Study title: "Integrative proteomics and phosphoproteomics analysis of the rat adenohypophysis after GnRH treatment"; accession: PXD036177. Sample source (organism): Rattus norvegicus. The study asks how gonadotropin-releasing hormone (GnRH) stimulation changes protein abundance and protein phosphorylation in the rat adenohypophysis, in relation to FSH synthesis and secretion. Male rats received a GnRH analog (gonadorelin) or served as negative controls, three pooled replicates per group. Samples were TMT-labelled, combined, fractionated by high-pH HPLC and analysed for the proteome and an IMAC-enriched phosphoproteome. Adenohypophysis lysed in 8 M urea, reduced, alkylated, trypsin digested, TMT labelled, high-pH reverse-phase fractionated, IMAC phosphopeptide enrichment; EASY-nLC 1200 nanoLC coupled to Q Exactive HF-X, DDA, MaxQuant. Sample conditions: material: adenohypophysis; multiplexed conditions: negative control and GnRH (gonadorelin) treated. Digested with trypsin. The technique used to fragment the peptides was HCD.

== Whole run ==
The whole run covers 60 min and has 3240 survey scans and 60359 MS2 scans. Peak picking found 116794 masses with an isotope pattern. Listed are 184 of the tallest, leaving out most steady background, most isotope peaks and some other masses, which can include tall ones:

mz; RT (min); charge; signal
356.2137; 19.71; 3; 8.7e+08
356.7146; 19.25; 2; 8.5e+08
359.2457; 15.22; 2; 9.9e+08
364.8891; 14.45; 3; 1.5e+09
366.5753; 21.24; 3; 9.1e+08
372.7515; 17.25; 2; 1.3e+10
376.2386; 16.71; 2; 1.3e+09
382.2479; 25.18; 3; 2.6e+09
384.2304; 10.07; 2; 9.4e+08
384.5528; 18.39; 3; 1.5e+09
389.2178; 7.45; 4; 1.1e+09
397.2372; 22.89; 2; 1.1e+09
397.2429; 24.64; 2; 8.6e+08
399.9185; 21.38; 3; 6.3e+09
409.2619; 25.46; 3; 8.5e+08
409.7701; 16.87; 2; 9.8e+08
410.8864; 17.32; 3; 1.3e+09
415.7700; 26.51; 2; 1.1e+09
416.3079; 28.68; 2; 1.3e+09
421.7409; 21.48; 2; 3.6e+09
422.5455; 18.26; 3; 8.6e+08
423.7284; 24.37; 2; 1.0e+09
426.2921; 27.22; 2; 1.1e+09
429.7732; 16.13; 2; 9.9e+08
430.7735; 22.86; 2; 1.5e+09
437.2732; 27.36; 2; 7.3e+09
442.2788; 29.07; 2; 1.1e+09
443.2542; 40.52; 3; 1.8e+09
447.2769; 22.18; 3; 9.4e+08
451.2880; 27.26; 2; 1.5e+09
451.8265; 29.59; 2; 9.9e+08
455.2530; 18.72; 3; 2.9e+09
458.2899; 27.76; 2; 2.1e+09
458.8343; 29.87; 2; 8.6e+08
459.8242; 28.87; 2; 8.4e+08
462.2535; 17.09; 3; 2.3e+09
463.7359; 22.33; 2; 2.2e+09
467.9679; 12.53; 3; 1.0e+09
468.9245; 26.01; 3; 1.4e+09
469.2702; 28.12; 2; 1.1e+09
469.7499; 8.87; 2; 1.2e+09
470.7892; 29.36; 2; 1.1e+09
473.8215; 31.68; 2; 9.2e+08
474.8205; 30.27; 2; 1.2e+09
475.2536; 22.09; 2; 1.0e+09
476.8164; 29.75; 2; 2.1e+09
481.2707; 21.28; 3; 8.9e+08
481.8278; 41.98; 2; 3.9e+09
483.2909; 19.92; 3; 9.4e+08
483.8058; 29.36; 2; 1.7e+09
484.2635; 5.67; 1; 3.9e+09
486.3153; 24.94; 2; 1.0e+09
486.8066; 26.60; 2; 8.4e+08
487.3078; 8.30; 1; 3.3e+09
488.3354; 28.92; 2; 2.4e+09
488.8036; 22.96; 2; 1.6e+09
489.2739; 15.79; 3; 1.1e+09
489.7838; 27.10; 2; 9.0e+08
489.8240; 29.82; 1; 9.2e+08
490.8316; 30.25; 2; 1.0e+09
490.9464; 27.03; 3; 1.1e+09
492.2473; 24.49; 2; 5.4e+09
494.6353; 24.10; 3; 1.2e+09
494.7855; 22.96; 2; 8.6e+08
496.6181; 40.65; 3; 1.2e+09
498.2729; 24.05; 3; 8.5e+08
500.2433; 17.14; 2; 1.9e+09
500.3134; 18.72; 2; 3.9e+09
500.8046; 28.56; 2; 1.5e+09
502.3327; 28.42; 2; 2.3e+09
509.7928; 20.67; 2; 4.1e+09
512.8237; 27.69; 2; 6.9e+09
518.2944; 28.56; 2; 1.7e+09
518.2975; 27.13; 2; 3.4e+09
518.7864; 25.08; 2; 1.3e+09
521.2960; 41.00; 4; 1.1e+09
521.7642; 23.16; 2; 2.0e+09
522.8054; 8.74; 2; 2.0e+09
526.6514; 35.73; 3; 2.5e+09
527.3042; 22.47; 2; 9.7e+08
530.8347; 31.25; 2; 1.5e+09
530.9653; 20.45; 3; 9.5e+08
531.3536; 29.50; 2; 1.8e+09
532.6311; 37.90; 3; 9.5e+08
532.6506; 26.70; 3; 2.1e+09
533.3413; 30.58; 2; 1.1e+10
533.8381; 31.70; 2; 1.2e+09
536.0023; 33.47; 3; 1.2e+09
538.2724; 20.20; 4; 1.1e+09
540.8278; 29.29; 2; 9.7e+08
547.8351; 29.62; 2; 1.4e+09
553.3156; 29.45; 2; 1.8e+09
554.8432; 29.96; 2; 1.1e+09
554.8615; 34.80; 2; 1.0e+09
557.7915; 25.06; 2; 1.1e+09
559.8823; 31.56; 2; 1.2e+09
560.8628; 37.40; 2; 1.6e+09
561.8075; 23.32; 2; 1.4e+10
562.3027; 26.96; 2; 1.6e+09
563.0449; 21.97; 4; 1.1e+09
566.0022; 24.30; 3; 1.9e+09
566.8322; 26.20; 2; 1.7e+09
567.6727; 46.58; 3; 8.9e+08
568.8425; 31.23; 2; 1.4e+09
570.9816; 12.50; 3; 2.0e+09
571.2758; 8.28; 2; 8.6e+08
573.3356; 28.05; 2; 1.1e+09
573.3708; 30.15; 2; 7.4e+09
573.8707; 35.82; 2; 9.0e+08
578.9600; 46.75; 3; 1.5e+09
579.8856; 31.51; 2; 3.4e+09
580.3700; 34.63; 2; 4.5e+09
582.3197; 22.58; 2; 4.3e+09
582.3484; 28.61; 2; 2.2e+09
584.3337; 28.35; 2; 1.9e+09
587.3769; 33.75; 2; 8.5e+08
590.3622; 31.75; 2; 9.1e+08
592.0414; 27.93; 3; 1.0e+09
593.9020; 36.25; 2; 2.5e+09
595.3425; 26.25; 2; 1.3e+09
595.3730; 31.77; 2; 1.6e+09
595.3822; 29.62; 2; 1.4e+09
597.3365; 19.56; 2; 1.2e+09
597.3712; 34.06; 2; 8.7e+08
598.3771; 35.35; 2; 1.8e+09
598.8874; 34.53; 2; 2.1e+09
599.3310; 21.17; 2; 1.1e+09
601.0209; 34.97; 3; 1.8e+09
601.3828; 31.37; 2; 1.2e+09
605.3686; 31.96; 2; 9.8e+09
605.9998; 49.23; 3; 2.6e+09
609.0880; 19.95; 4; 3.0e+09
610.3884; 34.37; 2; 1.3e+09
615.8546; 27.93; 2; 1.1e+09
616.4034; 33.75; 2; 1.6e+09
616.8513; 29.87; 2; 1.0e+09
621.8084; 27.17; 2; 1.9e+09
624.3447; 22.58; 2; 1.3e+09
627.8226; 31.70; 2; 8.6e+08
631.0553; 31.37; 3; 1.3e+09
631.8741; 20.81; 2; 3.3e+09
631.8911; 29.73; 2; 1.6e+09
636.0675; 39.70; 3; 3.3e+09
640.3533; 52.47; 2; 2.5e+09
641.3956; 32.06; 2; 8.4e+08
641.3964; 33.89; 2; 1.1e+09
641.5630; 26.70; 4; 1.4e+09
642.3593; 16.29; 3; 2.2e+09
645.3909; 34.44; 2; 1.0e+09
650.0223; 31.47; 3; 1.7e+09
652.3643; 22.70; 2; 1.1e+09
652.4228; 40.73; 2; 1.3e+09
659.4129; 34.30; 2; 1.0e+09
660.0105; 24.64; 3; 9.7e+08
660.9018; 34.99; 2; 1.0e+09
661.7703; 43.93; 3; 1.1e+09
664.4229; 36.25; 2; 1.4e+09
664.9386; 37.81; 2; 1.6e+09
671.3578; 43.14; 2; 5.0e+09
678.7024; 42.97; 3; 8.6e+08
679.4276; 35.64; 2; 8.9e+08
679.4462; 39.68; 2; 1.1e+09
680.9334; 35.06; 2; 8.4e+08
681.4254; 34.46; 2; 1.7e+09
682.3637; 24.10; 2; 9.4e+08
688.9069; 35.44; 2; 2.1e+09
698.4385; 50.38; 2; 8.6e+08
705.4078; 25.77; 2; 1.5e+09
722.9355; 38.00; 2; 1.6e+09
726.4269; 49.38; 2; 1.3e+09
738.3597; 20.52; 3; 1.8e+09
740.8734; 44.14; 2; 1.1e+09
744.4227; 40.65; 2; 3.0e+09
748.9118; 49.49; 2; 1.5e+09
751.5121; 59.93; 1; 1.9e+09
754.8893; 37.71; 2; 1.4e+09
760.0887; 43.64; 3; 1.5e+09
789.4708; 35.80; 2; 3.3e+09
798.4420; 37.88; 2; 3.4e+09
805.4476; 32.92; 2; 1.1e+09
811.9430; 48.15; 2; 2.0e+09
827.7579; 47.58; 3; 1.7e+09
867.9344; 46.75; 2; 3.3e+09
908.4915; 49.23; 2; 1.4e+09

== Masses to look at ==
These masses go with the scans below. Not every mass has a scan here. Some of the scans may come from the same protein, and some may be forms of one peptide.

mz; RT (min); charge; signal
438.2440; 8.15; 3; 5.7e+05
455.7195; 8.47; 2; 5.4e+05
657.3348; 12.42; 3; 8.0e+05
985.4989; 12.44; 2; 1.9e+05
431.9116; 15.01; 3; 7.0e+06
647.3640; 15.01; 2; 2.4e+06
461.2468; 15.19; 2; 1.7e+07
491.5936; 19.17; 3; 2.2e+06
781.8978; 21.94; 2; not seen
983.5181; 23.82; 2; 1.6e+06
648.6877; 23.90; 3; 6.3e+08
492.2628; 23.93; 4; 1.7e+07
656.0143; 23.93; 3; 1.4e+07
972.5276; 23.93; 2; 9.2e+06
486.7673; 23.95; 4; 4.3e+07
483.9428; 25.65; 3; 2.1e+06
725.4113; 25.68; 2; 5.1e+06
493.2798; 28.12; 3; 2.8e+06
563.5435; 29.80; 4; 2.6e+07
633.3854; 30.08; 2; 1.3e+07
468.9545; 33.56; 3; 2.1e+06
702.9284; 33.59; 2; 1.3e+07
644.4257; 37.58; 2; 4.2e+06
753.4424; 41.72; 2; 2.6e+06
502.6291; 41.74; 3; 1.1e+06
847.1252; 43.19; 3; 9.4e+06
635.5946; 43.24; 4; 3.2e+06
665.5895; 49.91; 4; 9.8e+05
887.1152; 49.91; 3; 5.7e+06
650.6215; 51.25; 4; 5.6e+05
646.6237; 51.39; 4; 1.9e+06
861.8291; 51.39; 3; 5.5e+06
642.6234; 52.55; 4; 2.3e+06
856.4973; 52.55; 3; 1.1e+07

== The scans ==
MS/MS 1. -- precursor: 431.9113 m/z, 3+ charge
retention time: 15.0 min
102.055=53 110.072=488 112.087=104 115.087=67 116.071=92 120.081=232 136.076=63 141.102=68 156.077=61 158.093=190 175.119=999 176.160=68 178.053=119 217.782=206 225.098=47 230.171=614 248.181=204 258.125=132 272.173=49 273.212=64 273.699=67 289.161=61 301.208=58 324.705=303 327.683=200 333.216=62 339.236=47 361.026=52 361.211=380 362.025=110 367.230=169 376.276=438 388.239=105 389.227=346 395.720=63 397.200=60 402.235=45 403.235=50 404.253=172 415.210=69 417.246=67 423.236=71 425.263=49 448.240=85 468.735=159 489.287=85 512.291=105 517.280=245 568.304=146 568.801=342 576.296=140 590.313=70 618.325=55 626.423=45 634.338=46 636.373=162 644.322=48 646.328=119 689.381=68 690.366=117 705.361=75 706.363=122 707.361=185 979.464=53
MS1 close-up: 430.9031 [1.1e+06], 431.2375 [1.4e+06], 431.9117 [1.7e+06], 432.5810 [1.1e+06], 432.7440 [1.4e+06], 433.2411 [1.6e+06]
Ion assignments:
m/z 376.276: y1 +K(tmt)
m/z 626.423: y3 +HL
m/z 389.227: y4²⁺ +E(na)
m/z 301.208: b1 +(tmt)-A
m/z 388.239: b2 +S
m/z 517.280: b3 +E
m/z 273.212: a1
m/z 489.287: a3
m/z 102.055: imm E
m/z 110.072: imm H
m/z 230.171: intact tag
Candidate sequences:
- (tmt)-ASEEHLK(tmt) with a sodium ion in place of a proton (+21.982 Da); the site is not settled (90%)
Protein: Nucleoside diphosphate kinase B (Nme2, P19804)

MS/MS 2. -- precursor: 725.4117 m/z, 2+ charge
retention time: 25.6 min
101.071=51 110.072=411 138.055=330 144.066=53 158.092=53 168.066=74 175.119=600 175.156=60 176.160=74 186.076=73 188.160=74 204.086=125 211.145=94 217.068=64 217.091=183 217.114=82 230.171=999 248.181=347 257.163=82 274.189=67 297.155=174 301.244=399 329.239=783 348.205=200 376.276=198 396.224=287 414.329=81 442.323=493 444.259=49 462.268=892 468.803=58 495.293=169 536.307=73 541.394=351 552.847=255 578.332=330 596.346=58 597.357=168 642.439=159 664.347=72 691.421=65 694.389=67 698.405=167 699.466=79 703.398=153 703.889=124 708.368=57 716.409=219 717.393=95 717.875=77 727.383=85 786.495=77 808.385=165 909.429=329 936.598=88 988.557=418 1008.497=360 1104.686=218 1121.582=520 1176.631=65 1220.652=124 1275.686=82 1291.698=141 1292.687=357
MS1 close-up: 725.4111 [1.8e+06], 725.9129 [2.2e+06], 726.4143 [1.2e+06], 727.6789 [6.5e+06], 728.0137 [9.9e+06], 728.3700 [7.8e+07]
Ion assignments:
m/z 175.119: y1 +R
m/z 274.189: y2 +V
m/z 462.268: y4 +ST
m/z 808.385: y8
m/z 909.429: y9 +T
m/z 1008.497: y10 +V
m/z 1121.582: y11 +I
m/z 329.239: b1 +(tmt)-V
m/z 442.323: b2 +I
m/z 541.394: b3 +V
m/z 642.439: b4 +T
m/z 699.466: b5 +G
m/z 786.495: b6 +S
m/z 988.557: b8 +SD
m/z 1176.631: b10 +ST
m/z 158.092: y1-NH3
m/z 257.163: y2-NH3
m/z 444.259: y4-H2O
m/z 301.244: a1
m/z 414.329: a2
m/z 716.409: parent-H2O²⁺
m/z 230.171: intact tag
Candidate sequences:
- (tmt)-VIVTGSSDSTVR (99%)
Protein: F-box and WD repeat domain containing 11 (Fbxw11, A0A8I6GIW9)

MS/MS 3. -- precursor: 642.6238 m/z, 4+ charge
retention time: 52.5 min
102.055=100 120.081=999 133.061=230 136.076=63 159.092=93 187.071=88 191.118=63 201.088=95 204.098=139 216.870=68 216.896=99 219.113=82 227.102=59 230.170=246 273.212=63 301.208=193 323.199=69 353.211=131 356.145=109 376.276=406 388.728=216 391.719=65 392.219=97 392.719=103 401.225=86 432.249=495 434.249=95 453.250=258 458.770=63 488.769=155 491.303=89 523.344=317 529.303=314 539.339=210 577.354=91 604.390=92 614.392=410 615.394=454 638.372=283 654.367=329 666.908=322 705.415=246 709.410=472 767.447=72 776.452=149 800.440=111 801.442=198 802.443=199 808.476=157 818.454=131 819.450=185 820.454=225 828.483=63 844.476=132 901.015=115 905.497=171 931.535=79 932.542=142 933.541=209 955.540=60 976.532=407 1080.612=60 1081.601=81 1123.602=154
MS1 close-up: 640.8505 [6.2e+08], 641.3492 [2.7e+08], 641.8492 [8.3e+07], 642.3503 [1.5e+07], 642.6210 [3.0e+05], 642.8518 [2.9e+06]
Ion assignments:
m/z 376.276: y1 +K(tmt)
m/z 539.339: y2 +Y
m/z 654.367: y3 +D
m/z 767.447: y4 +I
m/z 828.483: b5
m/z 666.908: b7²⁺ +FK(tmt)
m/z 844.476: b10²⁺ +PEE
m/z 901.015: b11²⁺ +L
m/z 638.372: parent-NH3⁴⁺
m/z 356.145: internal-PEE
m/z 102.055: imm E
m/z 120.081: imm F
m/z 136.076: imm Y
m/z 159.092: imm W
m/z 230.170: intact tag
Candidate sequences:
- (tmt)-EIGLWFK(tmt)PEELIDYK(tmt) (99%)
Protein: Nucleoside diphosphate kinase B (Nme2, P19804)

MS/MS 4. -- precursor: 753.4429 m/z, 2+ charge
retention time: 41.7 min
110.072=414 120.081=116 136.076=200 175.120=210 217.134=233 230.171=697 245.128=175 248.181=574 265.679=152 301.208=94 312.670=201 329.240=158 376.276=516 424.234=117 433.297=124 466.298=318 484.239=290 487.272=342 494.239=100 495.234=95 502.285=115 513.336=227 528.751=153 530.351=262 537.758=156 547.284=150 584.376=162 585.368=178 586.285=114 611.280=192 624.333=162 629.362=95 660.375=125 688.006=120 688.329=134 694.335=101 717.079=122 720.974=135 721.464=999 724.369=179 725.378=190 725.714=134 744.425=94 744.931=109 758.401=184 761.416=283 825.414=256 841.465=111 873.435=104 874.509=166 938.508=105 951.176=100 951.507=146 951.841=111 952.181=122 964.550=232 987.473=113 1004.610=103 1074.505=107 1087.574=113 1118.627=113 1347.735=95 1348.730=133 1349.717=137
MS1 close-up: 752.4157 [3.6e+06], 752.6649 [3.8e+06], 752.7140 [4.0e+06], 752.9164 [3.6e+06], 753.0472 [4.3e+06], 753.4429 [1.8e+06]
Ion assignments:
m/z 376.276: y1 +K(tmt)
m/z 1004.610: y7
m/z 301.208: b1 +(tmt)-A
m/z 502.285: b3 +SN
m/z 744.931: parent-NH3²⁺
m/z 120.081: imm F
m/z 230.171: intact tag
Candidate sequences:
- (tmt)-ASNPLAAEFK(tmt) (90%)
Protein: Rho guanine nucleotide exchange factor 11 (Arhgef11, A0A8I6A5B5)

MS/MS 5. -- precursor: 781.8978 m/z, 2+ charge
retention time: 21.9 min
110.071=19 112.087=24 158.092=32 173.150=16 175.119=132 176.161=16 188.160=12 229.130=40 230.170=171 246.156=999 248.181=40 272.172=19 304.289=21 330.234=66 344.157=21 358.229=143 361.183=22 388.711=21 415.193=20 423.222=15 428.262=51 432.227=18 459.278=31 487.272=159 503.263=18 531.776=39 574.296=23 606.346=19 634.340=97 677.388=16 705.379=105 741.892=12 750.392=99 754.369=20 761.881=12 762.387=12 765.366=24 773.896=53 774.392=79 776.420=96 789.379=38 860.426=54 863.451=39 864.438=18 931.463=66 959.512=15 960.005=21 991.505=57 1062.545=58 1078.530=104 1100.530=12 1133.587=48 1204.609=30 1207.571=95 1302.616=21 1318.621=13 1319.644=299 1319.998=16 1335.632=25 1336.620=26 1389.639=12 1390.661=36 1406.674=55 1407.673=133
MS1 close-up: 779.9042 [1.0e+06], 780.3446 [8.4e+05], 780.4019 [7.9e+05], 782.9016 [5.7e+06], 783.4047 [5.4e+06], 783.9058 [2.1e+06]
Ion assignments: no assignments
Candidate sequences: none found

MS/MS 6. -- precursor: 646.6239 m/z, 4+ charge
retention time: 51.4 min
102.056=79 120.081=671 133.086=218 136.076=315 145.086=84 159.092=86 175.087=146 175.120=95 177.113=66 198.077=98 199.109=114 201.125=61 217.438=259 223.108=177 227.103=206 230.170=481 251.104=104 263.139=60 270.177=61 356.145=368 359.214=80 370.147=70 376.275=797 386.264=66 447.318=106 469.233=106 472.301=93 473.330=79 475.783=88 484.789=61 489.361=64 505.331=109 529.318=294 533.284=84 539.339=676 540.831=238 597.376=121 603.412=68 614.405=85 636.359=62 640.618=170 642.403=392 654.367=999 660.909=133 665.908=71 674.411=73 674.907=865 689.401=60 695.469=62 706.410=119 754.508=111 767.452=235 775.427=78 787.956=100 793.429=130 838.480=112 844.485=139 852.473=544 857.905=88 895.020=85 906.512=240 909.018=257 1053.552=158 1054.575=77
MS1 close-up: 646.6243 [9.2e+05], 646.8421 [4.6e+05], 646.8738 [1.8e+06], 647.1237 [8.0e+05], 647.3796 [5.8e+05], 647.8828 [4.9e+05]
Against scan 3, this peptide measures about 16.00 Da heavier. The peaks in common include scan 3's y1, y2, y3 and y4. Shifted by that mass, divided by the ion's charge: that scan's b5 to 844.485, b7²⁺ to 674.907, b10²⁺ to 852.473, b11²⁺ to 909.018.
Ion assignments:
m/z 376.275: y1 +K(tmt)
m/z 539.339: y2 +Y
m/z 270.177: y2²⁺
m/z 654.367: y3 +D
m/z 767.452: y4 +I
m/z 359.214: b1 +(tmt)-E
m/z 472.301: b2 +I
m/z 529.318: b3 +G
m/z 642.403: b4 +L
m/z 844.485: b5 +W(ox)
m/z 674.907: b7²⁺ +FK(tmt)
m/z 787.956: b9²⁺ +PE
m/z 852.473: b10²⁺ +E
m/z 909.018: b11²⁺ +L
m/z 636.359: y3-H2O
m/z 665.908: b7-H2O²⁺
m/z 614.405: a4
m/z 199.109: internal-PE-CO
m/z 227.103: internal-PE
m/z 356.145: internal-PEE
m/z 469.233: internal-PEEL
m/z 505.331: internal-FK(tmt)
m/z 102.056: imm E
m/z 120.081: imm F
m/z 136.076: imm Y
m/z 159.092: imm W
m/z 230.170: intact tag
Candidate sequences:
- (tmt)-EIGLW(ox)FK(tmt)PEELIDYK(tmt) (90%)
Protein: Nucleoside diphosphate kinase B (Nme2, P19804)

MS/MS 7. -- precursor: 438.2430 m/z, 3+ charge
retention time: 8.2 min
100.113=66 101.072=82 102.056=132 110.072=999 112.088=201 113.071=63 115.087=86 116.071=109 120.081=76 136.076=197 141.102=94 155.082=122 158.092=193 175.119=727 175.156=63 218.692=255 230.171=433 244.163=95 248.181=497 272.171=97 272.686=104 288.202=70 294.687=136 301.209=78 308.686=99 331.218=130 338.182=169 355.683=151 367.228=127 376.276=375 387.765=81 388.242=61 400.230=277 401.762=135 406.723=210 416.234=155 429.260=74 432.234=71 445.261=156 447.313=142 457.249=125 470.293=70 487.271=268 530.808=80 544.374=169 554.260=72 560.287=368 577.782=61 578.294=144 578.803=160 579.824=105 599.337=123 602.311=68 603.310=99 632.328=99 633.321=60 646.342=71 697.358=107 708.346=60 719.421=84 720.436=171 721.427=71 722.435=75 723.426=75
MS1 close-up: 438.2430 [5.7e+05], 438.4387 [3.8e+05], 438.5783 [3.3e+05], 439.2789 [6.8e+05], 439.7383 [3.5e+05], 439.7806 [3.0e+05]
Ion assignments:
m/z 175.119: y1 +R
m/z 400.230: y4 +PAG
m/z 697.358: y7 +PAE
m/z 331.218: b1 +(tmt)-T
m/z 244.163: b2²⁺ +R
m/z 308.686: b3²⁺ +E
m/z 457.249: b6²⁺ +PAE
m/z 158.092: y1-NH3
m/z 470.293: b2-NH3
m/z 599.337: b3-NH3
m/z 432.234: parent-H2O³⁺
m/z 102.056: imm E
m/z 112.088: imm R-NH3
m/z 230.171: intact tag
Candidate sequences:
- (tmt)-TREPAEPAGR (90%)
Protein: Small nuclear RNA activating complex, polypeptide 1 (Snapc1, A0ABK0LXW8)

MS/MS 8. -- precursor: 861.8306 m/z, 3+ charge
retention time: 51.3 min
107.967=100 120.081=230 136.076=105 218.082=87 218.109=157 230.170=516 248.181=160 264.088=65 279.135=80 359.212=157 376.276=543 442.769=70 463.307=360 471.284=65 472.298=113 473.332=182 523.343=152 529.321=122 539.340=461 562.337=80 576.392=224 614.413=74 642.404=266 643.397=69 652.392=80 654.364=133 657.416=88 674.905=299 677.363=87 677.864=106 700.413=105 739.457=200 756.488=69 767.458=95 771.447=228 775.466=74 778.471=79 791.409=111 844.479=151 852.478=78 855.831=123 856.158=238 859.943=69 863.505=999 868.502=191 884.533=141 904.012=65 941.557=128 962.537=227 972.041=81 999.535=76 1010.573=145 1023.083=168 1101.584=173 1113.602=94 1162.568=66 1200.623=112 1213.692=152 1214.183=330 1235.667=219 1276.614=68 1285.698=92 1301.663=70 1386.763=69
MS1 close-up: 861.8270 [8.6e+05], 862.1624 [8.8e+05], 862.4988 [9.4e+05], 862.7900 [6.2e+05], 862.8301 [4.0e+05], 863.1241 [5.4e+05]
The same neutral mass as scan 6, at another charge and at about the same time. The peaks in common include scan 6's b4, b5, b7²⁺, b10²⁺, y1, y2, y3 and y4.
Ion assignments:
m/z 376.276: y1 +K(tmt)
m/z 539.340: y2 +Y
m/z 654.364: y3 +D
m/z 767.458: y4 +I
m/z 1235.667: y8
m/z 359.212: b1 +(tmt)-E
m/z 472.298: b2 +I
m/z 529.321: b3 +G
m/z 642.404: b4 +L
m/z 844.479: b5 +W(ox)
m/z 674.905: b7²⁺ +FK(tmt)
m/z 852.478: b10²⁺ +PEE
m/z 1023.083: b13²⁺ +LID
m/z 863.505: y5-NH3
m/z 962.537: y11-H2O²⁺
m/z 614.413: a4
m/z 855.831: parent-H2O³⁺
m/z 856.158: parent-NH3³⁺
m/z 120.081: imm F
m/z 136.076: imm Y
m/z 230.170: intact tag
Candidate sequences:
- (tmt)-EIGLW(ox)FK(tmt)PEELIDYK(tmt) (90%)
Protein: Nucleoside diphosphate kinase B (Nme2, P19804)

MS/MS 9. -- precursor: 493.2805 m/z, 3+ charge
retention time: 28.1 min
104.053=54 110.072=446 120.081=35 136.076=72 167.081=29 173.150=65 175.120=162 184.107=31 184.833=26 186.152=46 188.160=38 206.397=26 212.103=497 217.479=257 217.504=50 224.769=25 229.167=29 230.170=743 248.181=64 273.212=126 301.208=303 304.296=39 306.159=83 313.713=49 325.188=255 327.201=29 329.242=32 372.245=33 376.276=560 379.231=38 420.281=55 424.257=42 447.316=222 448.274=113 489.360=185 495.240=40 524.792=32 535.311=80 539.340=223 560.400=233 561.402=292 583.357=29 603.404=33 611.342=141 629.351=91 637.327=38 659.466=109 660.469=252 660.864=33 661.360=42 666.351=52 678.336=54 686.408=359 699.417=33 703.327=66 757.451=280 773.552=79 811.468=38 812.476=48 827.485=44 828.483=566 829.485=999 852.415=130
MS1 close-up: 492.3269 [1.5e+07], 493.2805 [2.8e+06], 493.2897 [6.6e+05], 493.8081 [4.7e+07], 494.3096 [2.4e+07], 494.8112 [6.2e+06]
Ion assignments:
m/z 376.276: y1 +K(tmt)
m/z 489.360: y2 +L
m/z 313.713: y3²⁺ +H
m/z 301.208: b1 +(tmt)-A
m/z 372.245: b2 +A
m/z 535.311: b3 +Y
m/z 666.351: b4 +M
m/z 852.415: b6 +AD
m/z 495.240: b7²⁺ +H
m/z 273.212: a1
m/z 104.053: imm M
m/z 110.072: imm H
m/z 136.076: imm Y
m/z 230.170: intact tag
Candidate sequences:
- (tmt)-AAYMADHLK(tmt) (99%)
Protein: POZ (BTB) and AT hook containing zinc finger 1 (Patz1, A0A0G2K420)

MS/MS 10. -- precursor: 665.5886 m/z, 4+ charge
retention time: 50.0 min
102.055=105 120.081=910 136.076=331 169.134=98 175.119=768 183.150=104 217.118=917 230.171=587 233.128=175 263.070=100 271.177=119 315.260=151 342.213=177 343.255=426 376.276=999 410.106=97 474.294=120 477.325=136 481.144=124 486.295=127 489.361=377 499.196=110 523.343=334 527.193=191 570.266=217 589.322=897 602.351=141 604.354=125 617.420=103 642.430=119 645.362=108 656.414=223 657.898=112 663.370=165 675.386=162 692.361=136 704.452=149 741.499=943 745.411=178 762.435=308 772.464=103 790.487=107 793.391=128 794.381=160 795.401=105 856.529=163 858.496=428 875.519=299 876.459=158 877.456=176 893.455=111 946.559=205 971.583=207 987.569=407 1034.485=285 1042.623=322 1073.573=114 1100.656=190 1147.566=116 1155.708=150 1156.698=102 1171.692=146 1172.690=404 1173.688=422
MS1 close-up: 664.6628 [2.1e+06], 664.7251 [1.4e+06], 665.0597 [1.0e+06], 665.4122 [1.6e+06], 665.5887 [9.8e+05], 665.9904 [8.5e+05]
Ion assignments:
m/z 376.276: y1 +K(tmt)
m/z 523.343: y2 +F
m/z 570.266: y7²⁺
m/z 675.386: b5
m/z 1034.485: b8 +EDD
m/z 1147.566: b9 +L
m/z 102.055: imm E
m/z 120.081: imm F
m/z 230.171: intact tag
Candidate sequences:
- (tmt)-TSGTVEDDLIIFPDDC(cam)EFK(tmt) (90%)
Protein: Proteasomal ubiquitin receptor ADRM1 (Adrm1, Q9JMB5)

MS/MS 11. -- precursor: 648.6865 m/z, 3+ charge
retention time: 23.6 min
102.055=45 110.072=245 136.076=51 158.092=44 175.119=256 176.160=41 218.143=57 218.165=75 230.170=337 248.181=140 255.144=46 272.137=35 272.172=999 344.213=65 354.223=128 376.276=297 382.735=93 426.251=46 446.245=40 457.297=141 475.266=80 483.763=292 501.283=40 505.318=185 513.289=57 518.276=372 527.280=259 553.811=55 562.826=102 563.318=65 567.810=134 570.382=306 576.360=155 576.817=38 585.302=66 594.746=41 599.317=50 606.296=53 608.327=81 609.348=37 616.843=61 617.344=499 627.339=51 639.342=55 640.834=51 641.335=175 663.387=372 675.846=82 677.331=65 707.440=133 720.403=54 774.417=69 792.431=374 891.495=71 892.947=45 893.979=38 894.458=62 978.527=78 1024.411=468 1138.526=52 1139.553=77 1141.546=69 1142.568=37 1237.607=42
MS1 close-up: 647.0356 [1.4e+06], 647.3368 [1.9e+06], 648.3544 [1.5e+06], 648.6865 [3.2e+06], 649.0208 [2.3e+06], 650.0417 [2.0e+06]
Ion assignments:
m/z 376.276: y1 +K(tmt)
m/z 505.318: y2 +E
m/z 576.360: y3 +A
m/z 663.387: y4 +S
m/z 792.431: y5 +E
m/z 891.495: y6 +V
m/z 978.527: y7 +S
m/z 1237.607: y10 +GSD
m/z 344.213: b1 +(tmt)-N
m/z 457.297: b2 +I
m/z 570.382: b3 +I
m/z 707.440: b4 +H
m/z 354.223: b4²⁺
m/z 382.735: b5²⁺ +G
m/z 426.251: b6²⁺ +S
m/z 483.763: b7²⁺ +D
m/z 527.280: b8²⁺ +S
m/z 576.817: b9²⁺ +V
m/z 641.335: b10²⁺ +E
m/z 774.417: y5-H2O
m/z 518.276: b8-H2O²⁺
m/z 567.810: b9-H2O²⁺
m/z 675.846: b11-H2O²⁺
m/z 102.055: imm E
m/z 110.072: imm H
m/z 230.170: intact tag
Candidate sequences:
- (tmt)-NIIHGSDSVESAEK(tmt) (99%)
Protein: Nucleoside diphosphate kinase B (Nme2, P19804) (or a close relative)

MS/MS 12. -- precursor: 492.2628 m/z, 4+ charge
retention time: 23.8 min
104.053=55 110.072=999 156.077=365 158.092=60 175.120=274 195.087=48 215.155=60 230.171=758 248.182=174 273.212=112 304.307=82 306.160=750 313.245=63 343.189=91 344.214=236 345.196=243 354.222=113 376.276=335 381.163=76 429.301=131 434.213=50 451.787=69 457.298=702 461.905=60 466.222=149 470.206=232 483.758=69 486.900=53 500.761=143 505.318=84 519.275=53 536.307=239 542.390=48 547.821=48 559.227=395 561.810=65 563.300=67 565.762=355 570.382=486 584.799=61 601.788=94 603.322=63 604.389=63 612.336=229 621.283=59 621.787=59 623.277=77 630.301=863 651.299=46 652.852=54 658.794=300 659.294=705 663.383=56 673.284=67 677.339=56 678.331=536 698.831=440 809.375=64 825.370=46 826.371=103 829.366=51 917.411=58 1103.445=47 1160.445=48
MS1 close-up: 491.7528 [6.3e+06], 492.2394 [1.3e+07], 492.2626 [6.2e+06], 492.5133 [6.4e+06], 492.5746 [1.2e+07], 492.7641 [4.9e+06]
Compared with scan 11, this peptide measures about 21.98 Da heavier. Recurring here: that scan's b1, b2, b3, b4²⁺, b7²⁺, y1, y2 and y4.
Ion assignments:
m/z 376.276: y1 +K(tmt)
m/z 505.318: y2 +E
m/z 663.383: y4 +SA
m/z 500.761: y7²⁺ +SVE(na)
m/z 601.788: y9²⁺ +SD
m/z 630.301: y10²⁺ +G
m/z 698.831: y11²⁺ +H
m/z 466.222: y11³⁺
m/z 344.214: b1 +(tmt)-N
m/z 457.298: b2 +I
m/z 570.382: b3 +I
m/z 354.222: b4²⁺ +H
m/z 483.758: b7²⁺ +GSD
m/z 621.787: y10-NH3²⁺
m/z 429.301: a2
m/z 542.390: a3
m/z 195.087: internal-HG
m/z 110.072: imm H
m/z 230.171: intact tag
Candidate sequences:
- (tmt)-NIIHGSDSVESAEK(tmt), carrying a sodium ion in place of a proton (+21.982 Da) at an undetermined site (90%)
Protein: Nucleoside diphosphate kinase B (Nme2, P19804) (or a close relative)

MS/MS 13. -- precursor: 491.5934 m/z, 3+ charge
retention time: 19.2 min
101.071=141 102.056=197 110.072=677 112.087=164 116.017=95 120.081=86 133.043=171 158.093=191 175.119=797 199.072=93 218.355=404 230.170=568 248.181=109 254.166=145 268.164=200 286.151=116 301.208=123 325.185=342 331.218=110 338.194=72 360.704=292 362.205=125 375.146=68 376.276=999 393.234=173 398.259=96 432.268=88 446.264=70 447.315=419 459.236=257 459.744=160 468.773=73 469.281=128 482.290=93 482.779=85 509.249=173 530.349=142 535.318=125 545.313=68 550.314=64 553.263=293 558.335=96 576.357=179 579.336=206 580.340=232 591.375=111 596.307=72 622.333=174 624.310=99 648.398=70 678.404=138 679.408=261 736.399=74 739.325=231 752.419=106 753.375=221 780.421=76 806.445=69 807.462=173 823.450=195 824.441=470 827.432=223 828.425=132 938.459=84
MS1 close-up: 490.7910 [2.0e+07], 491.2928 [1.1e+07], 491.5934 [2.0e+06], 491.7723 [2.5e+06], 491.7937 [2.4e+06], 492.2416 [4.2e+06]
Ion assignments:
m/z 175.119: y1 +R
m/z 509.249: y4 +YGN
m/z 622.333: y5 +L
m/z 753.375: y6 +M
m/z 938.459: y8 +NA
m/z 301.208: b1 +(tmt)-A
m/z 398.259: b2 +P
m/z 535.318: b3 +H
m/z 268.164: b3²⁺
m/z 325.185: b4²⁺ +N
m/z 360.704: b5²⁺ +A
m/z 158.093: y1-NH3
m/z 110.072: imm H
m/z 112.087: imm R-NH3
m/z 230.170: intact tag
Candidate sequences:
- (tmt)-APHNAMLYGNR (99%)
Protein: WD and tetratricopeptide repeats protein 1 (Wdtc1, A6ISW4)

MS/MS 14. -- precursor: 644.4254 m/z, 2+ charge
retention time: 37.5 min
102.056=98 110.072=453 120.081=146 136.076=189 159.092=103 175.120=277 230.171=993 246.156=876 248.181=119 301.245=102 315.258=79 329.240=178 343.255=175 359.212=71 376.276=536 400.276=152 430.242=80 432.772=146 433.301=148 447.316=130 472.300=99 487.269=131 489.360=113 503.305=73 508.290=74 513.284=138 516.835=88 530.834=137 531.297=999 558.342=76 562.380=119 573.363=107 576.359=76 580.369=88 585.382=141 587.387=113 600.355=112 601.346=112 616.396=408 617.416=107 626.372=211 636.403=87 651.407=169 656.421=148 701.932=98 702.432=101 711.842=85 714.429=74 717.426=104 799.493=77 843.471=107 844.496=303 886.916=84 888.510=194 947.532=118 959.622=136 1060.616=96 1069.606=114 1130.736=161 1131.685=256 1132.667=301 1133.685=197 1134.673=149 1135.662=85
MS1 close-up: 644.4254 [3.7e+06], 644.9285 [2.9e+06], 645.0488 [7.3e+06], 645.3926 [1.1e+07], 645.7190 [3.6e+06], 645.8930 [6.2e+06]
Ion assignments:
m/z 376.276: y1 +K(tmt)
m/z 489.360: y2 +L
m/z 617.416: y3 +Q
m/z 959.622: y6 +TQL
m/z 329.240: b1 +(tmt)-V
m/z 558.342: b3 +TQ
m/z 799.493: b5 +LQ
m/z 301.245: a1
m/z 230.171: intact tag
Candidate sequences:
- (tmt)-VTQLQLK(tmt) (40%)
- none of these (60%)
Protein: Rho guanine nucleotide exchange factor 11 (Arhgef11, A0A8I6A5B5), if the peptide is right

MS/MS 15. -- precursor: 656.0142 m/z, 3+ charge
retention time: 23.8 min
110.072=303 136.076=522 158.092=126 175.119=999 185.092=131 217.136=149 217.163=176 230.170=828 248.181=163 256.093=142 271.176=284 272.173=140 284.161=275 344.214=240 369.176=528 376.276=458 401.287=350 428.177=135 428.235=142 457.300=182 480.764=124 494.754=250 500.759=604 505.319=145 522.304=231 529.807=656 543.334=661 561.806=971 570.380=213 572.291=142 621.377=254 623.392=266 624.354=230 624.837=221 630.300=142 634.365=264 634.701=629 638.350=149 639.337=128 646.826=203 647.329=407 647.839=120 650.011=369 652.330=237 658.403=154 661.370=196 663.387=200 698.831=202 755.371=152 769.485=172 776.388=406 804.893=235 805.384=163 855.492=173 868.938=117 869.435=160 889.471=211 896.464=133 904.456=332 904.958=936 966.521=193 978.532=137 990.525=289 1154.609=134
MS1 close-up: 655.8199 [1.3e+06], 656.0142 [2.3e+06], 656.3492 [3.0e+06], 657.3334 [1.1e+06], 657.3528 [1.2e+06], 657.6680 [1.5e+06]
Same neutral mass as scan 12, in a different charge state and at about the same time. A modification may sit on another residue here, which would move the fragments between the two sites. Shared peaks include that scan's b1, b2, b3, y1, y2, y4, y10²⁺ and y11²⁺.
Ion assignments:
m/z 376.276: y1 +K(tmt)
m/z 505.319: y2 +E
m/z 663.387: y4 +SA
m/z 978.532: y7 +SVE
m/z 630.300: y10²⁺ +GSD(na)
m/z 698.831: y11²⁺ +H
m/z 755.371: y12²⁺ +I
m/z 344.214: b1 +(tmt)-N
m/z 457.300: b2 +I
m/z 570.380: b3 +I
m/z 494.754: b7²⁺
m/z 652.330: b10²⁺ +SVE
m/z 480.764: y7-H2O²⁺
m/z 650.011: parent-H2O³⁺
m/z 110.072: imm H
m/z 230.170: intact tag
Candidate sequences:
- (tmt)-NIIHGSDSVESAEK(tmt) with a sodium ion in place of a proton (+21.982 Da) (unlocalised) (90%)
Protein: Nucleoside diphosphate kinase B (Nme2, P19804) (or a close relative)

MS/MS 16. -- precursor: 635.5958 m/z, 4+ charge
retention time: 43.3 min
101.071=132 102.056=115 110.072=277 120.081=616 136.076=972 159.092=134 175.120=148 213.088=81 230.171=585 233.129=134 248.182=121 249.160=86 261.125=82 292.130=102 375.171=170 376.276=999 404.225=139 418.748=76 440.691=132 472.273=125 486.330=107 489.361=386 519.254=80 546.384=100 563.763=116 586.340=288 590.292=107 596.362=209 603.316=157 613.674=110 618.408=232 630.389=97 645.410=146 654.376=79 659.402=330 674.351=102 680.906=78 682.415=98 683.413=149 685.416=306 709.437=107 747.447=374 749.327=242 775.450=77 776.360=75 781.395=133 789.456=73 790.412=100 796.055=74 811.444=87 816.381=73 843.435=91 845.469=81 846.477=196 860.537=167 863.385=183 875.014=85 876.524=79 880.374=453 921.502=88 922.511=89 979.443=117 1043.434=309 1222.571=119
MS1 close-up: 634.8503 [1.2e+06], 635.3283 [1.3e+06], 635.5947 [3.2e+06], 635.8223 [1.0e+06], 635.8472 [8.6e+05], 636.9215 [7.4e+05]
Ion assignments:
m/z 175.120: y1 +R
m/z 404.225: y4 +AAS
m/z 519.254: y5 +D
m/z 590.292: y6 +A
m/z 776.360: y8 +GE
m/z 863.385: y9 +S
m/z 1222.571: y12 +PYV
m/z 790.412: y13²⁺ +K(tmt)
m/z 586.340: b4
m/z 685.416: b5 +V
m/z 659.402: b8²⁺ +FQK(tmt)
m/z 789.456: b10²⁺ +PY
m/z 101.071: imm Q
m/z 102.056: imm E
m/z 120.081: imm F
m/z 136.076: imm Y
m/z 230.171: intact tag
Candidate sequences:
- (tmt)-AIGDVFQK(tmt)PYVSGEADAASR (99%)
Protein: Protein phosphatase 1F (Ppm1f, Q9WVR7)

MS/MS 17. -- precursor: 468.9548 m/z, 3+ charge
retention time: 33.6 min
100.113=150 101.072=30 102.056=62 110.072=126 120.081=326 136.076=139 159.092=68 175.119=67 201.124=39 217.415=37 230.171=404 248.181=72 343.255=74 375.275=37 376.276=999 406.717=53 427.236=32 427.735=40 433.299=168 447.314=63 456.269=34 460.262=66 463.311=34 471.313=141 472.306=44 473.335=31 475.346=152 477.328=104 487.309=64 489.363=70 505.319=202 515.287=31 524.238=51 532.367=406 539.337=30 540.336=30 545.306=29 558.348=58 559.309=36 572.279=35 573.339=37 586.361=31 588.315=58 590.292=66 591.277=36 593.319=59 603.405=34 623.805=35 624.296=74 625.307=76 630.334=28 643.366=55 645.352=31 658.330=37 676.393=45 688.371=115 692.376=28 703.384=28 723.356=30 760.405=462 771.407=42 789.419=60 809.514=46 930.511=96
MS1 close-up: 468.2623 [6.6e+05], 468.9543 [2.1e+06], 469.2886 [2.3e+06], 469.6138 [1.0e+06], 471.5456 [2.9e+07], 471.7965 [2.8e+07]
Ion assignments:
m/z 376.276: y1 +K(tmt)
m/z 475.346: y2 +V
m/z 532.367: y3 +G
m/z 343.255: b1 +(tmt)-L
m/z 471.313: b2 +Q
m/z 558.348: b3 +S
m/z 760.405: b5 +SD
m/z 930.511: b7 +LG
m/z 540.336: b3-H2O
m/z 101.072: imm Q
m/z 230.171: intact tag
Candidate sequences:
- (tmt)-LQSSDLGVK(tmt) (99%)
Protein: Protein RUFY3 (Rufy3, Q5FVJ0)

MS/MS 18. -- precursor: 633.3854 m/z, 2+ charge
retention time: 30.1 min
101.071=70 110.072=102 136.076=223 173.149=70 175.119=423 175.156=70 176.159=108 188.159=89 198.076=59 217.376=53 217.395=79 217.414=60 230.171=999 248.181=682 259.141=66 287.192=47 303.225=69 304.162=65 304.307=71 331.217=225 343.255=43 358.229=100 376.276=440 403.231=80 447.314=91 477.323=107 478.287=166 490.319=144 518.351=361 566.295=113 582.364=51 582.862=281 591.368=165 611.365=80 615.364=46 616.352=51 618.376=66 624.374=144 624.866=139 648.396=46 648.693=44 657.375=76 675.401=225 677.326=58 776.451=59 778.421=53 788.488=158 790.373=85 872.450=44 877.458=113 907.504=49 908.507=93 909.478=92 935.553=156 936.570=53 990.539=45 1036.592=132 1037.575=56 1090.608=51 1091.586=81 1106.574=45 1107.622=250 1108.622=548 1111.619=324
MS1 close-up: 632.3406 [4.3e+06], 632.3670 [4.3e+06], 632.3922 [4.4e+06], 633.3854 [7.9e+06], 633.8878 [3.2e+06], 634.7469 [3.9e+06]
Ion assignments:
m/z 376.276: y1 +K(tmt)
m/z 490.319: y2 +N
m/z 618.376: y3 +Q
m/z 675.401: y4 +G
m/z 788.488: y5 +L
m/z 935.553: y6 +F
m/z 331.217: b1 +(tmt)-T
m/z 478.287: b2 +F
m/z 591.368: b3 +L
m/z 648.396: b4 +G
m/z 776.451: b5 +Q
m/z 303.225: a1
m/z 624.374: parent-H2O²⁺
m/z 624.866: parent-NH3²⁺
m/z 101.071: imm Q
m/z 230.171: intact tag
Candidate sequences:
- (tmt)-TFLGQNK(tmt) (99%)
Protein: Protein RUFY3 (Rufy3, Q5FVJ0)

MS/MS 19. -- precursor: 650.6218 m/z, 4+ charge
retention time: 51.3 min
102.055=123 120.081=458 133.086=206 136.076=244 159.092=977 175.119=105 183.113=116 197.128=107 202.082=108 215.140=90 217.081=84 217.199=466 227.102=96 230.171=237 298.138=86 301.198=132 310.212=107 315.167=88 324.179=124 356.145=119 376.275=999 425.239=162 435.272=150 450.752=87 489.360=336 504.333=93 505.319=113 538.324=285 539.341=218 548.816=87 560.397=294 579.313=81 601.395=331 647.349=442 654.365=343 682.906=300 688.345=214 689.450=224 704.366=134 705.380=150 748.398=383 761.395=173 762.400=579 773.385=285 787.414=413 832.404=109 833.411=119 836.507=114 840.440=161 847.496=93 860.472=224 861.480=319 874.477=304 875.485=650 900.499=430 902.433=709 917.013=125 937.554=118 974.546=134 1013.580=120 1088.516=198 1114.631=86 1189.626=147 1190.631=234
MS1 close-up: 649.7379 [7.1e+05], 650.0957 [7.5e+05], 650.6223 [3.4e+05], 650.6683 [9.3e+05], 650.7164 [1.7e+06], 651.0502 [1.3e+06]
Ion assignments:
m/z 376.275: y1 +K(tmt)
m/z 539.341: y2 +Y
m/z 654.365: y3 +D
m/z 860.472: b5
m/z 682.906: b7²⁺ +FK(tmt)
m/z 917.013: b11²⁺
m/z 356.145: internal-PEE
m/z 102.055: imm E
m/z 120.081: imm F
m/z 136.076: imm Y
m/z 159.092: imm W
m/z 230.171: intact tag
Candidate sequences:
- (tmt)-EIGLW(diox)FK(tmt)PEELIDYK(tmt) (35%)
- none of these (65%)
Protein: Nucleoside diphosphate kinase B (Nme2, P19804), if the peptide is right

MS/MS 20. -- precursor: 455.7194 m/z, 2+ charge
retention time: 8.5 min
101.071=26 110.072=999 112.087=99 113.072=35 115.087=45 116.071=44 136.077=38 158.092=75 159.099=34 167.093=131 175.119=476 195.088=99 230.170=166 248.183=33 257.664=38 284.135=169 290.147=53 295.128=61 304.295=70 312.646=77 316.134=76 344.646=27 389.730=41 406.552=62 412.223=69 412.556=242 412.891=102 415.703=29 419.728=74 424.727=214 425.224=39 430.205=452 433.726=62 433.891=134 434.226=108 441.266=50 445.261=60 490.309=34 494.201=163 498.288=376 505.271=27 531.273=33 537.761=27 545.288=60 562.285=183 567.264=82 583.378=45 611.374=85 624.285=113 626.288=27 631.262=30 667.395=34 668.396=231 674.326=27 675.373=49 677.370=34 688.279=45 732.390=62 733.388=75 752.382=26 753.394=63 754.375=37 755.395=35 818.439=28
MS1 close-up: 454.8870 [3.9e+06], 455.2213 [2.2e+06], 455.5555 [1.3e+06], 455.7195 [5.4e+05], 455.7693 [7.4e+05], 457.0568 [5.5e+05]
Ion assignments: no assignments
Candidate sequences: unassigned
Some peaks fit a peptide that may have been co-isolated: (tmt)-M(ox)GAGLGHGM(ox)DR (3+, m/z 454.89): y1 175.119, y2 290.147, b2 434.226, y4 494.201, b4 562.285, y5 631.262, b5 675.373, y6 688.279, b6 732.390

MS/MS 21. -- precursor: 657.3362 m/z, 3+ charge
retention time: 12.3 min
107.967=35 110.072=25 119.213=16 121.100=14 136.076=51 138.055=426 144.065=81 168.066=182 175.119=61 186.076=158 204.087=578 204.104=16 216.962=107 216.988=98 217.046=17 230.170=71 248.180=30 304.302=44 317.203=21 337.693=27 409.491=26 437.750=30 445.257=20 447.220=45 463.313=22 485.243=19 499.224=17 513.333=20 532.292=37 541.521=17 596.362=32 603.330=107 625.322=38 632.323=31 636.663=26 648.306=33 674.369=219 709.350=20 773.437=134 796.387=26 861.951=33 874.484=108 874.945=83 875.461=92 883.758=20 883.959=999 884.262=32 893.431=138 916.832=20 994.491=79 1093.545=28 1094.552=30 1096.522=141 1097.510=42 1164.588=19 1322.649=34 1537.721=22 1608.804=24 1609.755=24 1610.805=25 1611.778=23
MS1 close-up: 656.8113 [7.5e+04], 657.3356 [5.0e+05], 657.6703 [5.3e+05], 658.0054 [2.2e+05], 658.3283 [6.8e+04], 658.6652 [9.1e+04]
Ion assignments:
m/z 175.119: y1 +R
m/z 709.350: y7
m/z 796.387: y8 +S
m/z 893.431: y9 +P
m/z 447.220: y9²⁺
m/z 994.491: y10 +T
m/z 1093.545: y11 +V
m/z 1164.588: y12 +A
m/z 1322.649: y14 +SA
m/z 317.203: b1 +(tmt)-S
m/z 445.257: b2 +Q
m/z 532.292: b3 +S
m/z 603.330: b4 +A
m/z 674.369: b5 +A
m/z 773.437: b6 +V
m/z 874.484: b7 +T
m/z 138.055: HexNAc fragment
m/z 144.065: HexNAc fragment
m/z 168.066: HexNAc-2H2O
m/z 186.076: HexNAc-H2O
m/z 204.087: HexNAc
m/z 883.959: Y0²⁺
m/z 230.170: intact tag
m/z 1094.552: y11+i
Candidate sequences:
- (tmt)-SQSAAVTPSSTTSSAR with O-linked sugar of composition HexNAc1 (+203.079 Da); the site is not settled (90%)
Protein: Proteasomal ubiquitin receptor ADRM1 (Adrm1, Q9JMB5)

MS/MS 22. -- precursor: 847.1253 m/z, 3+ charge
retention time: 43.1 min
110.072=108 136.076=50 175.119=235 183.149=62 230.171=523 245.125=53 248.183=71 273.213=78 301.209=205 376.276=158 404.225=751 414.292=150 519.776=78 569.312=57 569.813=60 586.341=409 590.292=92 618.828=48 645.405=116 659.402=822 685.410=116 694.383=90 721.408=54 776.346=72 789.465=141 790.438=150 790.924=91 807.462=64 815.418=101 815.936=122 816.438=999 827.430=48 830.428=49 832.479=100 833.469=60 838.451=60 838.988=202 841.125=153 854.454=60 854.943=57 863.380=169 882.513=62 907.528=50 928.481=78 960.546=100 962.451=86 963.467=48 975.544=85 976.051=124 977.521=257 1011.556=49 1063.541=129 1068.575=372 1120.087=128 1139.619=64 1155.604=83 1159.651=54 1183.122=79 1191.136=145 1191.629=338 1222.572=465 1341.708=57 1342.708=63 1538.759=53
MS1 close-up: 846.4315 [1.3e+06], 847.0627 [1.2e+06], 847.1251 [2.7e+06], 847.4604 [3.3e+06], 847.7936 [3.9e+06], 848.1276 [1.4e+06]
The same neutral mass as scan 16, at another charge and at about the same time. The peaks in common include that scan's b8²⁺, b10²⁺, y1, y4, y6, y8, y9 and y12.
Ion assignments:
m/z 175.119: y1 +R
m/z 404.225: y4 +AAS
m/z 590.292: y6 +AD
m/z 776.346: y8 +GE
m/z 863.380: y9 +S
m/z 962.451: y10 +V
m/z 1222.572: y12 +PY
m/z 854.454: y14²⁺ +QK(tmt)
m/z 977.521: y16²⁺ +VF
m/z 1063.541: y18²⁺ +GD
m/z 1120.087: y19²⁺ +I
m/z 301.209: b1 +(tmt)-A
m/z 414.292: b2 +I
m/z 586.341: b4 +GD
m/z 685.410: b5 +V
m/z 832.479: b6 +F
m/z 960.546: b7 +Q
m/z 659.402: b8²⁺ +K(tmt)
m/z 789.465: b10²⁺ +PY
m/z 838.988: b11²⁺ +V
m/z 882.513: b12²⁺ +S
m/z 975.544: b14²⁺ +GE
m/z 1068.575: b16²⁺ +AD
m/z 1139.619: b18²⁺ +AA
m/z 1183.122: b19²⁺ +S
m/z 245.125: y2-NH3
m/z 273.213: a1
m/z 841.125: parent-H2O³⁺
m/z 136.076: imm Y
m/z 230.171: intact tag
m/z 976.051: b14²⁺+i
Candidate sequences:
- (tmt)-AIGDVFQK(tmt)PYVSGEADAASR (99%)
Protein: Protein phosphatase 1F (Ppm1f, Q9WVR7)

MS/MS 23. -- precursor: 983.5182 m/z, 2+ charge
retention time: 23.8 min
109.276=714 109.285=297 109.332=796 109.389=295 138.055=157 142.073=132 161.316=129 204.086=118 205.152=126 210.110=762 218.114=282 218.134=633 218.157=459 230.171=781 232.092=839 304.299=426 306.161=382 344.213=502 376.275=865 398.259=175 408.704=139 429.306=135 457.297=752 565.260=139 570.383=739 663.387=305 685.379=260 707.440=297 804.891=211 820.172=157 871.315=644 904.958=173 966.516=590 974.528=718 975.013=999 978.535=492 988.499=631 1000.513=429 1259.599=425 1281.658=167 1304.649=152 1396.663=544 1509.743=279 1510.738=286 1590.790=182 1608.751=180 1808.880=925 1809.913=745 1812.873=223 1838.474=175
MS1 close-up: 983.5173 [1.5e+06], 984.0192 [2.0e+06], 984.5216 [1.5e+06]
Same neutral mass as scan 12, at another charge and at about the same time. A modification may sit on another residue here, which would move the fragments between the two sites. Shared peaks include scan 12's b1, b2, b3 and y1.
Ion assignments:
m/z 376.275: y1 +K(tmt)
m/z 685.379: y4 +SAE(na)
m/z 1000.513: y7 +SVE
m/z 1259.599: y10 +GSD
m/z 1396.663: y11 +H
m/z 1509.743: y12 +I
m/z 344.213: b1 +(tmt)-N
m/z 457.297: b2 +I
m/z 570.383: b3 +I
m/z 707.440: b4 +H
m/z 966.516: b7 +GSD
m/z 1281.658: b10 +SVE
m/z 429.306: a2
m/z 974.528: parent-H2O²⁺
m/z 975.013: parent-NH3²⁺
m/z 230.171: intact tag
m/z 1510.738: y12+i
Candidate sequences:
- (tmt)-NIIHGSDSVESAEK(tmt), carrying a sodium ion in place of a proton (+21.982 Da) at an undetermined site (90%)
Protein: Nucleoside diphosphate kinase B (Nme2, P19804) (or a close relative)

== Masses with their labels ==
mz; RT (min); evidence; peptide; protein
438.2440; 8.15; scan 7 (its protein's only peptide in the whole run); (tmt)-TREPAEPAGR; Snapc1 (rests on one peptide)
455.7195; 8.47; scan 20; unknown; -
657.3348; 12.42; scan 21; (tmt)-SQSAAVTPSSTTSSAR and O-linked sugar of composition HexNAc1 (+203.079 Da), position not fixed by the fragments; Adrm1
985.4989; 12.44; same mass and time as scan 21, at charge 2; (tmt)-SQSAAVTPSSTTSSAR, carrying O-linked sugar of composition HexNAc1 (+203.079 Da) at an undetermined site; Adrm1
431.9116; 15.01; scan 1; (tmt)-ASEEHLK(tmt), carrying a sodium ion in place of a proton (+21.982 Da) at an undetermined site; Nme2
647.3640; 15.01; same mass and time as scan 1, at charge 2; (tmt)-ASEEHLK(tmt) with a sodium ion in place of a proton (+21.982 Da); the site is not settled; Nme2
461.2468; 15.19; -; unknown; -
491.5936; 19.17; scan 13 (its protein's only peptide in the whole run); (tmt)-APHNAMLYGNR; Wdtc1 (rests on one peptide)
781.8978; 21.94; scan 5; unknown; -
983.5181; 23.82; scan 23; (tmt)-NIIHGSDSVESAEK(tmt), carrying a sodium ion in place of a proton (+21.982 Da) at an undetermined site; Nme2 (or a close relative)
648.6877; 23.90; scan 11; (tmt)-NIIHGSDSVESAEK(tmt); Nme2 (or a close relative)
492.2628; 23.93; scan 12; (tmt)-NIIHGSDSVESAEK(tmt) + a sodium ion in place of a proton (+21.982 Da) (site open); Nme2 (or a close relative)
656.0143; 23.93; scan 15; (tmt)-NIIHGSDSVESAEK(tmt) and a sodium ion in place of a proton (+21.982 Da), position not fixed by the fragments; Nme2 (or a close relative)
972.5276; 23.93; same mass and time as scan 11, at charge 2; (tmt)-NIIHGSDSVESAEK(tmt); Nme2 (or a close relative)
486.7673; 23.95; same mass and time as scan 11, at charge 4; (tmt)-NIIHGSDSVESAEK(tmt); Nme2 (or a close relative)
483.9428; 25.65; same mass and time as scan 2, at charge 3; (tmt)-VIVTGSSDSTVR; Fbxw11
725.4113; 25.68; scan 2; (tmt)-VIVTGSSDSTVR; Fbxw11
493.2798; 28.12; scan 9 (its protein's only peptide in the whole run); (tmt)-AAYMADHLK(tmt); Patz1 (rests on one peptide)
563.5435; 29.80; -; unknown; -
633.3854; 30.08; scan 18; (tmt)-TFLGQNK(tmt); Rufy3
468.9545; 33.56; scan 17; (tmt)-LQSSDLGVK(tmt); Rufy3
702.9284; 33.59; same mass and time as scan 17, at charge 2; (tmt)-LQSSDLGVK(tmt); Rufy3
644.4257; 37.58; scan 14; (tmt)-VTQLQLK(tmt) (only a guess); Arhgef11, if the peptide is right
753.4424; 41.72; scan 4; (tmt)-ASNPLAAEFK(tmt); Arhgef11
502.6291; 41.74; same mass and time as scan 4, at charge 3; (tmt)-ASNPLAAEFK(tmt); Arhgef11
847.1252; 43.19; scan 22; (tmt)-AIGDVFQK(tmt)PYVSGEADAASR; Ppm1f
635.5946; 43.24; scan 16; (tmt)-AIGDVFQK(tmt)PYVSGEADAASR; Ppm1f
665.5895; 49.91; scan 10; (tmt)-TSGTVEDDLIIFPDDC(cam)EFK(tmt); Adrm1
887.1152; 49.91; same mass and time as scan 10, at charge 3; (tmt)-TSGTVEDDLIIFPDDC(cam)EFK(tmt); Adrm1
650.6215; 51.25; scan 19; (tmt)-EIGLW(diox)FK(tmt)PEELIDYK(tmt) (only a guess); Nme2, if the peptide is right
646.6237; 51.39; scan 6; (tmt)-EIGLW(ox)FK(tmt)PEELIDYK(tmt); Nme2
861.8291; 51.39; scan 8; (tmt)-EIGLW(ox)FK(tmt)PEELIDYK(tmt); Nme2
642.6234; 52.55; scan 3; (tmt)-EIGLWFK(tmt)PEELIDYK(tmt); Nme2
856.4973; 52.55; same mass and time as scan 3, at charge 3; (tmt)-EIGLWFK(tmt)PEELIDYK(tmt); Nme2

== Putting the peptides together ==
- Scans 1, 3, 6, 8, 11, 12, 15 and 23: 3 peptides of Nucleoside diphosphate kinase B (Nme2, P19804). These scans cover residues 43-49 and 115-143 of its 152 residues. 1 of the peptides could also come from a close relative. Scan 19 may belong here too.
- Scans 10 and 21: 2 peptides of Proteasomal ubiquitin receptor ADRM1 (Adrm1, Q9JMB5). These scans cover residues 65-83 and 211-226 of its 407 residues.
- Scans 17 and 18: 2 peptides of Protein RUFY3 (Rufy3, Q5FVJ0). These scans cover residues 121-127 and 412-420 of its 469 residues.